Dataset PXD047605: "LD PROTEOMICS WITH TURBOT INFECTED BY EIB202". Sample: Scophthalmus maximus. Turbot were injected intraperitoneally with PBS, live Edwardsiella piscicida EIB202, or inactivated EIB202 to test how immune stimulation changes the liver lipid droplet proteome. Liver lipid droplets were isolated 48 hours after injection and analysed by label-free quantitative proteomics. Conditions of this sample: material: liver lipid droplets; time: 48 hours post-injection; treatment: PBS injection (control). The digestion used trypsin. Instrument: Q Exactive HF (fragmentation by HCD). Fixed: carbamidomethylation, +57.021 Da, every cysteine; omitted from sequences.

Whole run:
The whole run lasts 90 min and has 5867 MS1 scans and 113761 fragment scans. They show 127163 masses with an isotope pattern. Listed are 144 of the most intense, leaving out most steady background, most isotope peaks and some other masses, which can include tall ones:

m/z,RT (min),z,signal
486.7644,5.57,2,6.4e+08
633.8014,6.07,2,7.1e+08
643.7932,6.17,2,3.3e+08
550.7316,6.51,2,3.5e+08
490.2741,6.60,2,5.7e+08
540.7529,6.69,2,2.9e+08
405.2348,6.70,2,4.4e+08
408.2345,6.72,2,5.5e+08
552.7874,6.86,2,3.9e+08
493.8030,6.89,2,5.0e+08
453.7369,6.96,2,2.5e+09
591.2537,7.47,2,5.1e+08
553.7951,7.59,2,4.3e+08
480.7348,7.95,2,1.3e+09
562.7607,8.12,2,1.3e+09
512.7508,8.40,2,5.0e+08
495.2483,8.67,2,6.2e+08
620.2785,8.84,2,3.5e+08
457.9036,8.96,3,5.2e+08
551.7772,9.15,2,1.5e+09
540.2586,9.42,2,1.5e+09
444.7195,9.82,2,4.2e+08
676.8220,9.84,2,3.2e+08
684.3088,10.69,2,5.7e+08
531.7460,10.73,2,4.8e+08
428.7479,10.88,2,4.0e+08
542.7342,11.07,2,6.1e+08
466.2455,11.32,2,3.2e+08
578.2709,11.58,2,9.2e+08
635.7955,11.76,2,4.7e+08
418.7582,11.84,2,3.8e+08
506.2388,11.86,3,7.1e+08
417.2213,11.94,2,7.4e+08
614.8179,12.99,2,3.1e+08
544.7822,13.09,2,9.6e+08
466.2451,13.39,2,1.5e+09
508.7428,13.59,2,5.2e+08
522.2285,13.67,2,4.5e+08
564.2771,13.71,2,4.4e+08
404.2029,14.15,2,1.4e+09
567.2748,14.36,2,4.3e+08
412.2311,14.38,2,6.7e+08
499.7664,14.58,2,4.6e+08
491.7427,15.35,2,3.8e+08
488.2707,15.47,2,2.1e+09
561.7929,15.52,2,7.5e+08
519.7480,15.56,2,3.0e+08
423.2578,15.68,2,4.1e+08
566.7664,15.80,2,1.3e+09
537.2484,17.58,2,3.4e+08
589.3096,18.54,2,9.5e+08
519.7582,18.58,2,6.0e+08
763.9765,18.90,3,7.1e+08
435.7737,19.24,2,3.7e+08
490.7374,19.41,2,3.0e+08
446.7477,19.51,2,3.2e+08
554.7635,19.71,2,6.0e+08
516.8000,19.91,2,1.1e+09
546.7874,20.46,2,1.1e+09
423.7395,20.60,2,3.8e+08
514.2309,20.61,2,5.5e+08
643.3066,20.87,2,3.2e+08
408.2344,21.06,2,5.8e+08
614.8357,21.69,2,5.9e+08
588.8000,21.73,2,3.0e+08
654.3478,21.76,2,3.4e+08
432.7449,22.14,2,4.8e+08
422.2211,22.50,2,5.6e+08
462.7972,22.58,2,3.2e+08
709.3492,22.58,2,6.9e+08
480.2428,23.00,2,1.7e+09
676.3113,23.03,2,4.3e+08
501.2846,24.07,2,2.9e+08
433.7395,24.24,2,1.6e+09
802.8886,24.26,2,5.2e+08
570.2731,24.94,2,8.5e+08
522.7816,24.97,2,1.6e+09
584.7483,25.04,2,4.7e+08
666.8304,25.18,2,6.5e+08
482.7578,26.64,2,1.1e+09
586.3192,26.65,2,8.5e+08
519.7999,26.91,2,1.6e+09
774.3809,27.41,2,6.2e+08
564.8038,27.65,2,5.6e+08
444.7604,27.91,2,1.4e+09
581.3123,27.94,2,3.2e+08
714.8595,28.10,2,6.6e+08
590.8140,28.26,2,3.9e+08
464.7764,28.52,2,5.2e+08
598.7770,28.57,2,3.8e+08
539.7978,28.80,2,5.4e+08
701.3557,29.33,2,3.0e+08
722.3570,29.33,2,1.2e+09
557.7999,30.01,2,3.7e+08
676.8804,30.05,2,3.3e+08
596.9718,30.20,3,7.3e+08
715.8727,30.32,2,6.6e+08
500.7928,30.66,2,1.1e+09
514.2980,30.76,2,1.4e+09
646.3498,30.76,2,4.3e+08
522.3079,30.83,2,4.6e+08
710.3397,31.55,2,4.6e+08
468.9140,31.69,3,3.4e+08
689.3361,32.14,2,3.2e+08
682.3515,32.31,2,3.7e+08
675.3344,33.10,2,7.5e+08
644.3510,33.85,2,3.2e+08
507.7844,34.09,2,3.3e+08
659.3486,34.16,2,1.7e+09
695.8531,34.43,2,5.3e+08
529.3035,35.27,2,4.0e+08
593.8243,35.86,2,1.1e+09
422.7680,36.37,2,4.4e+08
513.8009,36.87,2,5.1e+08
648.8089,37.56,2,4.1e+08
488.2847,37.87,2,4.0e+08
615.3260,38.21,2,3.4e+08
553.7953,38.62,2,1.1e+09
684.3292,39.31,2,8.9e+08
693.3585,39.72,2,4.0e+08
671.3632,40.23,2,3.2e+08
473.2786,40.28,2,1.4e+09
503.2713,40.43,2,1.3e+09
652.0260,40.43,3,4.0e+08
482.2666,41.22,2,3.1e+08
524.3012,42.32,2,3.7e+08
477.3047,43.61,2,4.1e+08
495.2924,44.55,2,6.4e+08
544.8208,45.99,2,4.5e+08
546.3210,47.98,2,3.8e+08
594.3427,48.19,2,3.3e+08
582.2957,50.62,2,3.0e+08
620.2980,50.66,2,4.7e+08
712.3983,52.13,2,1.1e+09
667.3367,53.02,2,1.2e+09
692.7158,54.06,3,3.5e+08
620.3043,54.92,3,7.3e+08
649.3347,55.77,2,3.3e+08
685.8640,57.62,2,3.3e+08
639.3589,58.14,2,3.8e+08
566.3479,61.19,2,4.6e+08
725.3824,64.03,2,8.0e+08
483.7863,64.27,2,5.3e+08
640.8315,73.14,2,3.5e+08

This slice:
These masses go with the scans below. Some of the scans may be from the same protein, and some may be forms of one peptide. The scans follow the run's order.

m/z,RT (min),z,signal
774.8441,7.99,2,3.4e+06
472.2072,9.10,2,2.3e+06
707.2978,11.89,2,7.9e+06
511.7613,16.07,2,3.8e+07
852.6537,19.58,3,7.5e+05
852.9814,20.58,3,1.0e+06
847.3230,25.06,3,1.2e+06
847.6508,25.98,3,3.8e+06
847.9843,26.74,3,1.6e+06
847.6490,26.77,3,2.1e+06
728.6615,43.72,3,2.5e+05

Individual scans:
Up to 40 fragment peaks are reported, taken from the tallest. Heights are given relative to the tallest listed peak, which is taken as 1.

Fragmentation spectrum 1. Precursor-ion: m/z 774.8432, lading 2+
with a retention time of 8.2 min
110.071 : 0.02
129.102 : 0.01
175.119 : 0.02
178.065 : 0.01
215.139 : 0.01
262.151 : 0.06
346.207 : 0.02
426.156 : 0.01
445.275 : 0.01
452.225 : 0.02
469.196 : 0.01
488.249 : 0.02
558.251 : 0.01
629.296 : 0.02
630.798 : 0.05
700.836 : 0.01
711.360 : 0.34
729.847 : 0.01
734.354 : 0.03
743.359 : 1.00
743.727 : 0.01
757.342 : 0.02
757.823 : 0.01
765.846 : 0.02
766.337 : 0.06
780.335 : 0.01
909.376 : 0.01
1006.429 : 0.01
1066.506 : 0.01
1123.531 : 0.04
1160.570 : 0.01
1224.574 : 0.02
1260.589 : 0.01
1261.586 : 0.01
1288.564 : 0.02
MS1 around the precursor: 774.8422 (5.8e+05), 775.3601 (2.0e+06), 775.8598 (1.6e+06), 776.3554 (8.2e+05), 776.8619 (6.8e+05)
Ranking:
* CQHGCQNLVGGYR	probable, 90%
Protein: Fibrillin-1 (SMAX5B_012734, A0A2U9BBN6)
Ion assignments:
110.071 → immonium H
175.119 → y1
426.156 → b3
452.225 → y4
630.798 → y11²⁺
766.337 → prec-NH3²⁺
1066.506 → y9
1123.531 → y10
1260.589 → y11
1261.586 → y11 13C

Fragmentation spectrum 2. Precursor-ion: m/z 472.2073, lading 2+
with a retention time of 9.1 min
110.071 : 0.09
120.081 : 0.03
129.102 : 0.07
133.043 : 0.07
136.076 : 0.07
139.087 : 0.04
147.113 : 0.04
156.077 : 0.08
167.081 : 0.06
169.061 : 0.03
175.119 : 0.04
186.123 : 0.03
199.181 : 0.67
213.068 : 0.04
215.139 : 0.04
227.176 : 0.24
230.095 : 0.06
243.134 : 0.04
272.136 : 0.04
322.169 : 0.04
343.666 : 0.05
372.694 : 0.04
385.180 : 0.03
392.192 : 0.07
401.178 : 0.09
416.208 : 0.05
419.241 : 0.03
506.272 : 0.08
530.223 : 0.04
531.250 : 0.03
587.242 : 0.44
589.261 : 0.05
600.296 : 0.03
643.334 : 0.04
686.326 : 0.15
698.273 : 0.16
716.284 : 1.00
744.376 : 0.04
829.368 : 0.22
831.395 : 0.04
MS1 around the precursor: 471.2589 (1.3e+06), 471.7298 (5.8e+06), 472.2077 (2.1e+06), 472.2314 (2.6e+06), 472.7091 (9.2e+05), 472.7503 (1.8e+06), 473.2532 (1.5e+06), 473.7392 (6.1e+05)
Ranking:
* CPPGFTQH	probable, 85%
* something else	unlikely, 15%
Protein: Fibrillin-1 (SMAX5B_012734, A0A2U9BBN6)
Ion assignments:
110.071 → immonium H
120.081 → immonium F
133.043 → a1
156.077 → y1
230.095 → a2
343.666 → y6²⁺
385.180 → y3
392.192 → y7²⁺
686.326 → y6

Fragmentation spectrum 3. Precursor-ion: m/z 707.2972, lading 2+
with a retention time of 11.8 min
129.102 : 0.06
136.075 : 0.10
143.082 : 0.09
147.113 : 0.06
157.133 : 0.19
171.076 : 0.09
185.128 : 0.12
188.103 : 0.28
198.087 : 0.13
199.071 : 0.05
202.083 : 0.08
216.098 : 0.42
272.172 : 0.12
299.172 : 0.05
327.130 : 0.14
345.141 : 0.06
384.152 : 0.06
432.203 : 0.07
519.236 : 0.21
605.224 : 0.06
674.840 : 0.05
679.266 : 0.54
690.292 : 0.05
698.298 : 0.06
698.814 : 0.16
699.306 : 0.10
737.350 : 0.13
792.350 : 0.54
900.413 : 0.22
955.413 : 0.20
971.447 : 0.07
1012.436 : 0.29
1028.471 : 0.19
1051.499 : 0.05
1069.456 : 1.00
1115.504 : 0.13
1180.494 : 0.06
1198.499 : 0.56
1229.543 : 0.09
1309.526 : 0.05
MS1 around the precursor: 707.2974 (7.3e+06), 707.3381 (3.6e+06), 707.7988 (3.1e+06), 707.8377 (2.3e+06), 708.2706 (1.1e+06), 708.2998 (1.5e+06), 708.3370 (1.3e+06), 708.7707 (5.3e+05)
Ranking:
* NTEGGYLCSCPR	confident, 99%
Protein: Fibrillin-1 (SMAX5B_012734, A0A2U9BBN6)
Ion assignments:
136.075 → immonium Y
188.103 → a2
198.087 → b2-H2O
199.071 → b2-NH3
216.098 → b2
272.172 → y2
327.130 → b3-H2O
345.141 → b3
384.152 → b4-H2O
432.203 → y3
519.236 → y4
605.224 → b6-NH3
679.266 → y5
698.298 → prec-H2O²⁺
792.350 → y6
955.413 → y7
1012.436 → y8
1069.456 → y9
1180.494 → y10-H2O
1198.499 → y10
Probable second peptide in the scan: ALNSGAYTDM(+15.99)VQK, charge 2, m/z 707.34; its peaks: y1 147.113, b2 185.128, b3 299.172, y6 737.350, y7 900.413, y8 971.447, y9 1028.471, y10 1115.504, y11 1229.543

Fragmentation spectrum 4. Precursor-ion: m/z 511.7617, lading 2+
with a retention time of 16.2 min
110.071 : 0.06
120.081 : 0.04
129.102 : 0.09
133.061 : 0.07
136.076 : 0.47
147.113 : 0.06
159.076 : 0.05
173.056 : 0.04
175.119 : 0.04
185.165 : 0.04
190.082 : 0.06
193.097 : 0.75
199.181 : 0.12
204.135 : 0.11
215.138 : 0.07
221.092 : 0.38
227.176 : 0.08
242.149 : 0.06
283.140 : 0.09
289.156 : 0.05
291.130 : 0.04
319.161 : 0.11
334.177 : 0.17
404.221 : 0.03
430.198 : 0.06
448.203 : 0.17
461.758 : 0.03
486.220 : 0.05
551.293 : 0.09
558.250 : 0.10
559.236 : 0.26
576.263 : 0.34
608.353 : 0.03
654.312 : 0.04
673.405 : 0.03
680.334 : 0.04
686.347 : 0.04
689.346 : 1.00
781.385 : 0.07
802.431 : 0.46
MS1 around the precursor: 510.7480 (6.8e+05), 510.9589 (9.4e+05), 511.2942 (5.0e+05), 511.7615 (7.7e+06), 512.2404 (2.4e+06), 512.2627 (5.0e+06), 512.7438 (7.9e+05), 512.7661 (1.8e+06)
Ranking:
* GYILQEDGK	confident, 99%
Protein: Fibrillin-1 (SMAX5B_012734, A0A2U9BBN6)
Ion assignments:
129.102 → y1-H2O
136.076 → immonium Y
147.113 → y1
173.056 → int DG
193.097 → a2
199.181 → int IL-CO
204.135 → y2
221.092 → b2
227.176 → int IL
242.149 → int LQ
319.161 → y3
334.177 → b3
430.198 → y4-H2O
448.203 → y4
486.220 → int LQED
558.250 → y5-H2O
559.236 → y5-NH3
576.263 → y5
686.347 → b6-H2O
689.346 → y6
802.431 → y7

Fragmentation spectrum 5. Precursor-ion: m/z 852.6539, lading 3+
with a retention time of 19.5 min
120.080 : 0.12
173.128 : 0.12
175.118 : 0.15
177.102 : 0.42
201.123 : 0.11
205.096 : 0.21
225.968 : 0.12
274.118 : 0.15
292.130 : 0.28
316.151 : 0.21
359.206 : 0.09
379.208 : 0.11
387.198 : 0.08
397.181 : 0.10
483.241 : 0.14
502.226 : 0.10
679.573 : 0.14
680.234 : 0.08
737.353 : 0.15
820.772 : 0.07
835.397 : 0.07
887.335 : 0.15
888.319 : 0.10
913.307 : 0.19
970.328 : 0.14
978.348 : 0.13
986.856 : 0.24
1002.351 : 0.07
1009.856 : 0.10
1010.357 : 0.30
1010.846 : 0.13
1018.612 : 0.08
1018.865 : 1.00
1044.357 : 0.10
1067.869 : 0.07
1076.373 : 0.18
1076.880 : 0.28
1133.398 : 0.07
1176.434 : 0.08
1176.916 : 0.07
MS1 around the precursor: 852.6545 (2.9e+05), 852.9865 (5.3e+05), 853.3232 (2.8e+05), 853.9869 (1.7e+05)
Ranking:
* GFSLDPNGQSCEDM(+15.99)DECDGNHR	confident, 99%
Protein: Fibrillin-1 (SMAX5B_012734, A0A2U9BBN6)
Ion assignments:
120.080 → immonium F
173.128 → int SL-CO
175.118 → y1
177.102 → a2
201.123 → int SL
205.096 → b2
274.118 → b3-H2O
292.130 → b3
316.151 → int SLD
387.198 → b4-H2O
397.181 → int PNGQ
483.241 → y4
502.226 → b5-H2O
820.772 → y13²⁺
887.335 → y7
913.307 → y15²⁺
970.328 → y16²⁺
986.856 → y17-CH4SO²⁺
1002.351 → y8
1009.856 → y17-H2O²⁺
1010.357 → y17-NH3²⁺
1018.865 → y17²⁺
1067.869 → y18-NH3²⁺
1076.373 → y18²⁺
1076.880 → y18²⁺ 13C
1176.434 → y20²⁺

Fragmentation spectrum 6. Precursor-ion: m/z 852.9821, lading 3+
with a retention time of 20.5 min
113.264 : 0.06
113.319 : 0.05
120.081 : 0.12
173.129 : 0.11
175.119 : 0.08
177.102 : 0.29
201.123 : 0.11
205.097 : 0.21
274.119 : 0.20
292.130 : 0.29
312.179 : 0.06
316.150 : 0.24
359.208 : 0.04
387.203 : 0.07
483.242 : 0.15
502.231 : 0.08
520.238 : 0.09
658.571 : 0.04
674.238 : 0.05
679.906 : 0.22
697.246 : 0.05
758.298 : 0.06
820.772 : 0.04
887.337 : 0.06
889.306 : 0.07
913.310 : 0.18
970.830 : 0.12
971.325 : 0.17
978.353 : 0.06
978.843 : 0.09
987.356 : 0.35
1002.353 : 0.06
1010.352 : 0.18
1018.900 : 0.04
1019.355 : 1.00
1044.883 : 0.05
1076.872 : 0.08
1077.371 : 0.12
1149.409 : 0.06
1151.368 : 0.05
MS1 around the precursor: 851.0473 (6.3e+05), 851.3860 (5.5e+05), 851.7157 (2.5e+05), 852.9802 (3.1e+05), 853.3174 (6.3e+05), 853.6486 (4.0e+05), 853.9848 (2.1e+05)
Compared with scan 5, this peptide measures about 0.98 Da heavier. The peaks in common include scan 5's b2, b3, y1, y4, y7, y8, y13²⁺ and y15²⁺. Shifted by that mass, divided by the ion's charge: scan 5's y16²⁺ to 970.830, y17²⁺ to 1019.355, y18²⁺ to 1076.872.
Ranking:
* GFSLDPN(+0.98)GQSCEDM(+15.99)DECDGNHR	confident, 99%
Protein: Fibrillin-1 (SMAX5B_012734, A0A2U9BBN6)
Ion assignments:
120.081 → immonium F
173.129 → int SL-CO
175.119 → y1
177.102 → a2
201.123 → int SL
205.097 → b2
274.119 → b3-H2O
292.130 → b3
312.179 → y2
316.150 → int SLD
387.203 → b4-H2O
483.242 → y4
502.231 → b5-H2O
520.238 → b5
697.246 → y11²⁺
758.298 → y6
820.772 → y13²⁺
887.337 → y7
913.310 → y15²⁺
970.830 → y16²⁺
971.325 → y16²⁺ 13C
987.356 → y17-CH4SO²⁺
1002.353 → y8
1010.352 → y17-H2O²⁺
1019.355 → y17²⁺
1076.872 → y18²⁺
1077.371 → y18²⁺ 13C
1149.409 → y9

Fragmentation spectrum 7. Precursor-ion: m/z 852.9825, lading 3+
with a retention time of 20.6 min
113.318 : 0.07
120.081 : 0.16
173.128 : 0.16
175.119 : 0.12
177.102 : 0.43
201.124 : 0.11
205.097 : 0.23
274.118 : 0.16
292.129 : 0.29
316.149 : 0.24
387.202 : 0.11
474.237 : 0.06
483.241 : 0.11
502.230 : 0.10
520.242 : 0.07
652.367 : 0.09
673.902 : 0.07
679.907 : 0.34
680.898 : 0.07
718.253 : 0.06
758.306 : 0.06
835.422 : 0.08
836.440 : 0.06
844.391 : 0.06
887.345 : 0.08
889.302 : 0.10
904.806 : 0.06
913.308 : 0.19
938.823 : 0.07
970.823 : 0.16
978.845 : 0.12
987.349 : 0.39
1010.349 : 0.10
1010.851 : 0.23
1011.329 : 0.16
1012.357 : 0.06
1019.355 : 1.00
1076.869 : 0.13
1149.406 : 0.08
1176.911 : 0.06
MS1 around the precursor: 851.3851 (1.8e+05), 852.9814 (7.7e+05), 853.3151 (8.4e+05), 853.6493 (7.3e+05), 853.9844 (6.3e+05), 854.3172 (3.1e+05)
Same precursor as scan 6 and at about the same time. Recurring here: that scan's y4, y6, y7, y9, y15²⁺, y16²⁺, y17²⁺ and y18²⁺.
Ranking:
* GFSLDPN(+0.98)GQSCEDM(+15.99)DECDGNHR	confident, 98%
Protein: Fibrillin-1 (SMAX5B_012734, A0A2U9BBN6)
Ion assignments:
120.081 → immonium F
173.128 → int SL-CO
175.119 → y1
177.102 → a2
201.124 → int SL
205.097 → b2
274.118 → b3-H2O
292.129 → b3
316.149 → int SLD
387.202 → b4-H2O
483.241 → y4
502.230 → b5-H2O
520.242 → b5
758.306 → y6
887.345 → y7
904.806 → y15-NH3²⁺
913.308 → y15²⁺
938.823 → y16-CH4SO²⁺
970.823 → y16²⁺
987.349 → y17-CH4SO²⁺
1010.349 → y17-H2O²⁺
1010.851 → y17-NH3²⁺
1019.355 → y17²⁺
1076.869 → y18²⁺
1149.406 → y9
1176.911 → y20²⁺

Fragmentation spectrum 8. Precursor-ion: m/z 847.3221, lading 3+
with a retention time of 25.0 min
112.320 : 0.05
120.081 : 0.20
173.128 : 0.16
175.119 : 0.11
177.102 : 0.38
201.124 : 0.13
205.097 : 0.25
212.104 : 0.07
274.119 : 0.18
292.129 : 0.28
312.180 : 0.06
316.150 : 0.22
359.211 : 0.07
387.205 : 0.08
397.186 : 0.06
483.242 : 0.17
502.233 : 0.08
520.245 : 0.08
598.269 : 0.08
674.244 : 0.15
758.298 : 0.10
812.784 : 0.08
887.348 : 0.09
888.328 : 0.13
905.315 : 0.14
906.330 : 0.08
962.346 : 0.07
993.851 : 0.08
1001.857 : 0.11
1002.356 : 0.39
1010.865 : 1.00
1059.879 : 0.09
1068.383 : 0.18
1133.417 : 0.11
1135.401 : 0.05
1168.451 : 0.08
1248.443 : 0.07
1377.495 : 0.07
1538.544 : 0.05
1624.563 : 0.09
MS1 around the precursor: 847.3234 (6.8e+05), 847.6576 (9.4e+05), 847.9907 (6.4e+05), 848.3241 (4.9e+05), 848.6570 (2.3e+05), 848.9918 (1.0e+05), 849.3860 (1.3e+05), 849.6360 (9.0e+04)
Against scan 5, this peptide measures about 16.00 Da lighter. Shared peaks include that scan's b2, b3, y1, y4, y7 and y8. Shifted by that mass, divided by the ion's charge: that scan's y13²⁺ to 812.784, y15²⁺ to 905.315, y16²⁺ to 962.346, y17²⁺ to 1010.865, y18²⁺ to 1068.383.
Ranking:
* GFSLDPNGQSCEDMDECDGNHR	confident, 99%
Protein: Fibrillin-1 (SMAX5B_012734, A0A2U9BBN6)
Ion assignments:
120.081 → immonium F
173.128 → int SL-CO
175.119 → y1
177.102 → a2
201.124 → int SL
205.097 → b2
212.104 → int PN
274.119 → b3-H2O
292.129 → b3
312.180 → y2
316.150 → int SLD
387.205 → b4-H2O
397.186 → int PNGQ
483.242 → y4
502.233 → b5-H2O
520.245 → b5
598.269 → y5
758.298 → y6
812.784 → y13²⁺
887.348 → y7
905.315 → y15²⁺
962.346 → y16²⁺
1001.857 → y17-H2O²⁺
1002.356 → y8
1010.865 → y17²⁺
1059.879 → y18-NH3²⁺
1068.383 → y18²⁺
1133.417 → y9
1168.451 → y20²⁺
1248.443 → y10
1377.495 → y11
1624.563 → y13

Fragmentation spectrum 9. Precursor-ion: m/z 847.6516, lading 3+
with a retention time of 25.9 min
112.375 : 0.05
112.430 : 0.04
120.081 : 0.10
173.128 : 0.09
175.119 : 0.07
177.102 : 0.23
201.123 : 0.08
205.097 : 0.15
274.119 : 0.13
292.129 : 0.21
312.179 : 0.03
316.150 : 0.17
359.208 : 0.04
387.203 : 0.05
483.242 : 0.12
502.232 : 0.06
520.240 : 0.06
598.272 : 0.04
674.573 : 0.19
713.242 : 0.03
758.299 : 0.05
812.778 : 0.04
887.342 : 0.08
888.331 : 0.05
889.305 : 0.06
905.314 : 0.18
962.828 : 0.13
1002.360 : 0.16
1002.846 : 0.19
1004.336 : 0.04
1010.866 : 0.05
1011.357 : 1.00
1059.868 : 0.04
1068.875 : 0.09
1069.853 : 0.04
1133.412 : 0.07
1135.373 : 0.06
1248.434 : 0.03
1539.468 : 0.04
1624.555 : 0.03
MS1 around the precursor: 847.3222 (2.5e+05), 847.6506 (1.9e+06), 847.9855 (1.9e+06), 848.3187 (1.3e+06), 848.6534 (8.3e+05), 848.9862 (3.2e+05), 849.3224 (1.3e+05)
Against scan 8, the neutral mass is about 0.99 Da heavier. The peaks in common include scan 8's y6, y7, y8, y9, y10, y13, y13²⁺ and y15²⁺. Moved by the same mass, divided by the ion's charge: that scan's y16²⁺ to 962.828, y17²⁺ to 1011.357, y18²⁺ to 1068.875.
Ranking:
* GFSLDPN(+0.98)GQSCEDMDECDGNHR	confident, 99%
Protein: Fibrillin-1 (SMAX5B_012734, A0A2U9BBN6)
Ion assignments:
120.081 → immonium F
173.128 → int SL-CO
175.119 → y1
177.102 → a2
201.123 → int SL
205.097 → b2
274.119 → b3-H2O
292.129 → b3
312.179 → y2
316.150 → int SLD
387.203 → b4-H2O
483.242 → y4
502.232 → b5-H2O
520.240 → b5
598.272 → y5
758.299 → y6
812.778 → y13²⁺
887.342 → y7
905.314 → y15²⁺
962.828 → y16²⁺
1002.360 → y8
1002.846 → y17-NH3²⁺
1011.357 → y17²⁺
1059.868 → y18-H2O²⁺
1068.875 → y18²⁺
1133.412 → y9
1248.434 → y10
1624.555 → y13

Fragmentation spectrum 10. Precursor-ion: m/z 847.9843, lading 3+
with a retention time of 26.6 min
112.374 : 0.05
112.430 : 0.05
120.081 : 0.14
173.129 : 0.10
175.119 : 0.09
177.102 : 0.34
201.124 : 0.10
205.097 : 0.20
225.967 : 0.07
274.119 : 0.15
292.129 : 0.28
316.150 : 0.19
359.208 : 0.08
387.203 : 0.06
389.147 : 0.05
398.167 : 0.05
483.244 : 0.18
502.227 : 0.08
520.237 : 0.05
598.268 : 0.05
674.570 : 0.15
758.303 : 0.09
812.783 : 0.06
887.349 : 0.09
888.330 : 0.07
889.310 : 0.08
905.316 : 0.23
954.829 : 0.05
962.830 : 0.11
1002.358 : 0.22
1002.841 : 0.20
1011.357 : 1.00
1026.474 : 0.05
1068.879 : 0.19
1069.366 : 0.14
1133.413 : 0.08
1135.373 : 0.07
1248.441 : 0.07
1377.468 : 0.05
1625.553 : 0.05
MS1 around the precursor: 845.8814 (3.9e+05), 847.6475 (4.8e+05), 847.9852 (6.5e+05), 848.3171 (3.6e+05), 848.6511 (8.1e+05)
Ranking:
* GFSLDPN(+0.98)GQSCEDMDECDGNHR picked at isotope +1	probable, 90%
Protein: Fibrillin-1 (SMAX5B_012734, A0A2U9BBN6)
Ion assignments:
120.081 → immonium F
173.129 → int SL-CO
175.119 → y1
177.102 → a2
201.124 → int SL
205.097 → b2
274.119 → b3-H2O
292.129 → b3
316.150 → int SLD
387.203 → b4-H2O
398.167 → int PN(+0.98)GQ
483.244 → y4
502.227 → b5-H2O
520.237 → b5
598.268 → y5
758.303 → y6
812.783 → y13²⁺
887.349 → y7
905.316 → y15²⁺
962.830 → y16²⁺
1002.358 → y8
1002.841 → y17-NH3²⁺
1011.357 → y17²⁺
1068.879 → y18²⁺
1133.413 → y9
1248.441 → y10
1377.468 → y11

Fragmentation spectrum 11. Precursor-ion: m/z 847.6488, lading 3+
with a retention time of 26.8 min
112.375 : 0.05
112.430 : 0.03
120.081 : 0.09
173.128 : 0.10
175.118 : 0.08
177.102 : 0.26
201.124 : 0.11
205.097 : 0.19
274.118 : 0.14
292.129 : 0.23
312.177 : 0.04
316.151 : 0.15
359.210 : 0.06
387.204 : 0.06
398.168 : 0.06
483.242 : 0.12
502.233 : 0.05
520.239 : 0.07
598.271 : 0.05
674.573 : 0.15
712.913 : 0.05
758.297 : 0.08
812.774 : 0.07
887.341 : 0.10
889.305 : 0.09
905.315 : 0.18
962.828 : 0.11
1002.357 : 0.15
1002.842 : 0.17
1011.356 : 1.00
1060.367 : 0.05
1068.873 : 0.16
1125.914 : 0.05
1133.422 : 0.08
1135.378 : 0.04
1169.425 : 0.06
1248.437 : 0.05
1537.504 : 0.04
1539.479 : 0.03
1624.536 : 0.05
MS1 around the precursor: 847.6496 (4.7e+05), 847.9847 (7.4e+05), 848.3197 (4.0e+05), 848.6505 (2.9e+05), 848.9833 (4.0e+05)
The same precursor as scan 9. The peaks in common include scan 9's y7, y10, y13, y13²⁺, y15²⁺, y16²⁺, y17²⁺ and y18²⁺.
Ranking:
* GFSLDPN(+0.98)GQSCEDMDECDGNHR	confident, 99%
Protein: Fibrillin-1 (SMAX5B_012734, A0A2U9BBN6)
Ion assignments:
120.081 → immonium F
173.128 → int SL-CO
175.118 → y1
177.102 → a2
201.124 → int SL
205.097 → b2
274.118 → b3-H2O
292.129 → b3
312.177 → y2
316.151 → int SLD
387.204 → b4-H2O
398.168 → int PN(+0.98)GQ
483.242 → y4
502.233 → b5-H2O
520.239 → b5
598.271 → y5
758.297 → y6
812.774 → y13²⁺
887.341 → y7
905.315 → y15²⁺
962.828 → y16²⁺
1002.842 → y17-NH3²⁺
1011.356 → y17²⁺
1068.873 → y18²⁺
1248.437 → y10
1537.504 → y12
1624.536 → y13

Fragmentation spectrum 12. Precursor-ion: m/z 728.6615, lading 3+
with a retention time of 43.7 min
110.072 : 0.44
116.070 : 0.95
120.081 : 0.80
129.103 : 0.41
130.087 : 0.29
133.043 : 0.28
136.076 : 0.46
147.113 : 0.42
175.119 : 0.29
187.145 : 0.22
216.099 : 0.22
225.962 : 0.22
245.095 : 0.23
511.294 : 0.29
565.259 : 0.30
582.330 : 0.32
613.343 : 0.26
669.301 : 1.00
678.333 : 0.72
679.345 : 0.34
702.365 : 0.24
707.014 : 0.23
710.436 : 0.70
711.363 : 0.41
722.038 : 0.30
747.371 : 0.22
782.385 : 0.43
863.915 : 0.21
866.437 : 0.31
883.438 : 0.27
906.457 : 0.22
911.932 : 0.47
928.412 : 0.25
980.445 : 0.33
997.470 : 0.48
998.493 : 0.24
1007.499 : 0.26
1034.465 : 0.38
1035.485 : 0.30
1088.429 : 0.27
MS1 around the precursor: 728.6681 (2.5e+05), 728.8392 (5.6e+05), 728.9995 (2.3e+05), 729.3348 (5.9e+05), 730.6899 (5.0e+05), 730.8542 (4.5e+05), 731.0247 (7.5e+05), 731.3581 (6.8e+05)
Ranking:
* QHNCQFLCVNTIGGFTCK	probable, 90%
Protein: Fibrillin-1 (SMAX5B_012734, A0A2U9BBN6)
Ion assignments:
110.072 → immonium H
120.081 → immonium F
129.103 → y1-H2O
130.087 → y1-NH3
133.043 → immonium C(cam)
147.113 → y1
669.301 → y6
782.385 → y7
883.438 → y8
928.412 → b7
980.445 → y9-NH3
997.470 → y9
1088.429 → b8

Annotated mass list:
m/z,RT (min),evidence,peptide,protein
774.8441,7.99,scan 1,CQHGCQNLVGGYR,Fibrillin-1 (A0A2U9BBN6)
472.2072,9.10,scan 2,CPPGFTQH,Fibrillin-1 (A0A2U9BBN6)
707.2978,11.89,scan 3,NTEGGYLCSCPR,Fibrillin-1 (A0A2U9BBN6)
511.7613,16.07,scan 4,GYILQEDGK,Fibrillin-1 (A0A2U9BBN6)
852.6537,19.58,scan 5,GFSLDPNGQSCEDM(+15.99)DECDGNHR,Fibrillin-1 (A0A2U9BBN6)
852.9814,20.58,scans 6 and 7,GFSLDPN(+0.98)GQSCEDM(+15.99)DECDGNHR,Fibrillin-1 (A0A2U9BBN6)
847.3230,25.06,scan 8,GFSLDPNGQSCEDMDECDGNHR,Fibrillin-1 (A0A2U9BBN6)
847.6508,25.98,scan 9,GFSLDPN(+0.98)GQSCEDMDECDGNHR,Fibrillin-1 (A0A2U9BBN6)
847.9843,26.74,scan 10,GFSLDPN(+0.98)GQSCEDMDECDGNHR picked at isotope +1,Fibrillin-1 (A0A2U9BBN6)
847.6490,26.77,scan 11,GFSLDPN(+0.98)GQSCEDMDECDGNHR,Fibrillin-1 (A0A2U9BBN6)
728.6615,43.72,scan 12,QHNCQFLCVNTIGGFTCK,Fibrillin-1 (A0A2U9BBN6)

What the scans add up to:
- Scans 1, 2, 3, 4, 5, 6, 7, 8, 9, 10, 11 and 12: 6 peptides of Fibrillin-1 (SMAX5B_012734, A0A2U9BBN6). These scans cover residues 2502-2522, 2534-2559 and 2596-2630 of its 2913 residues.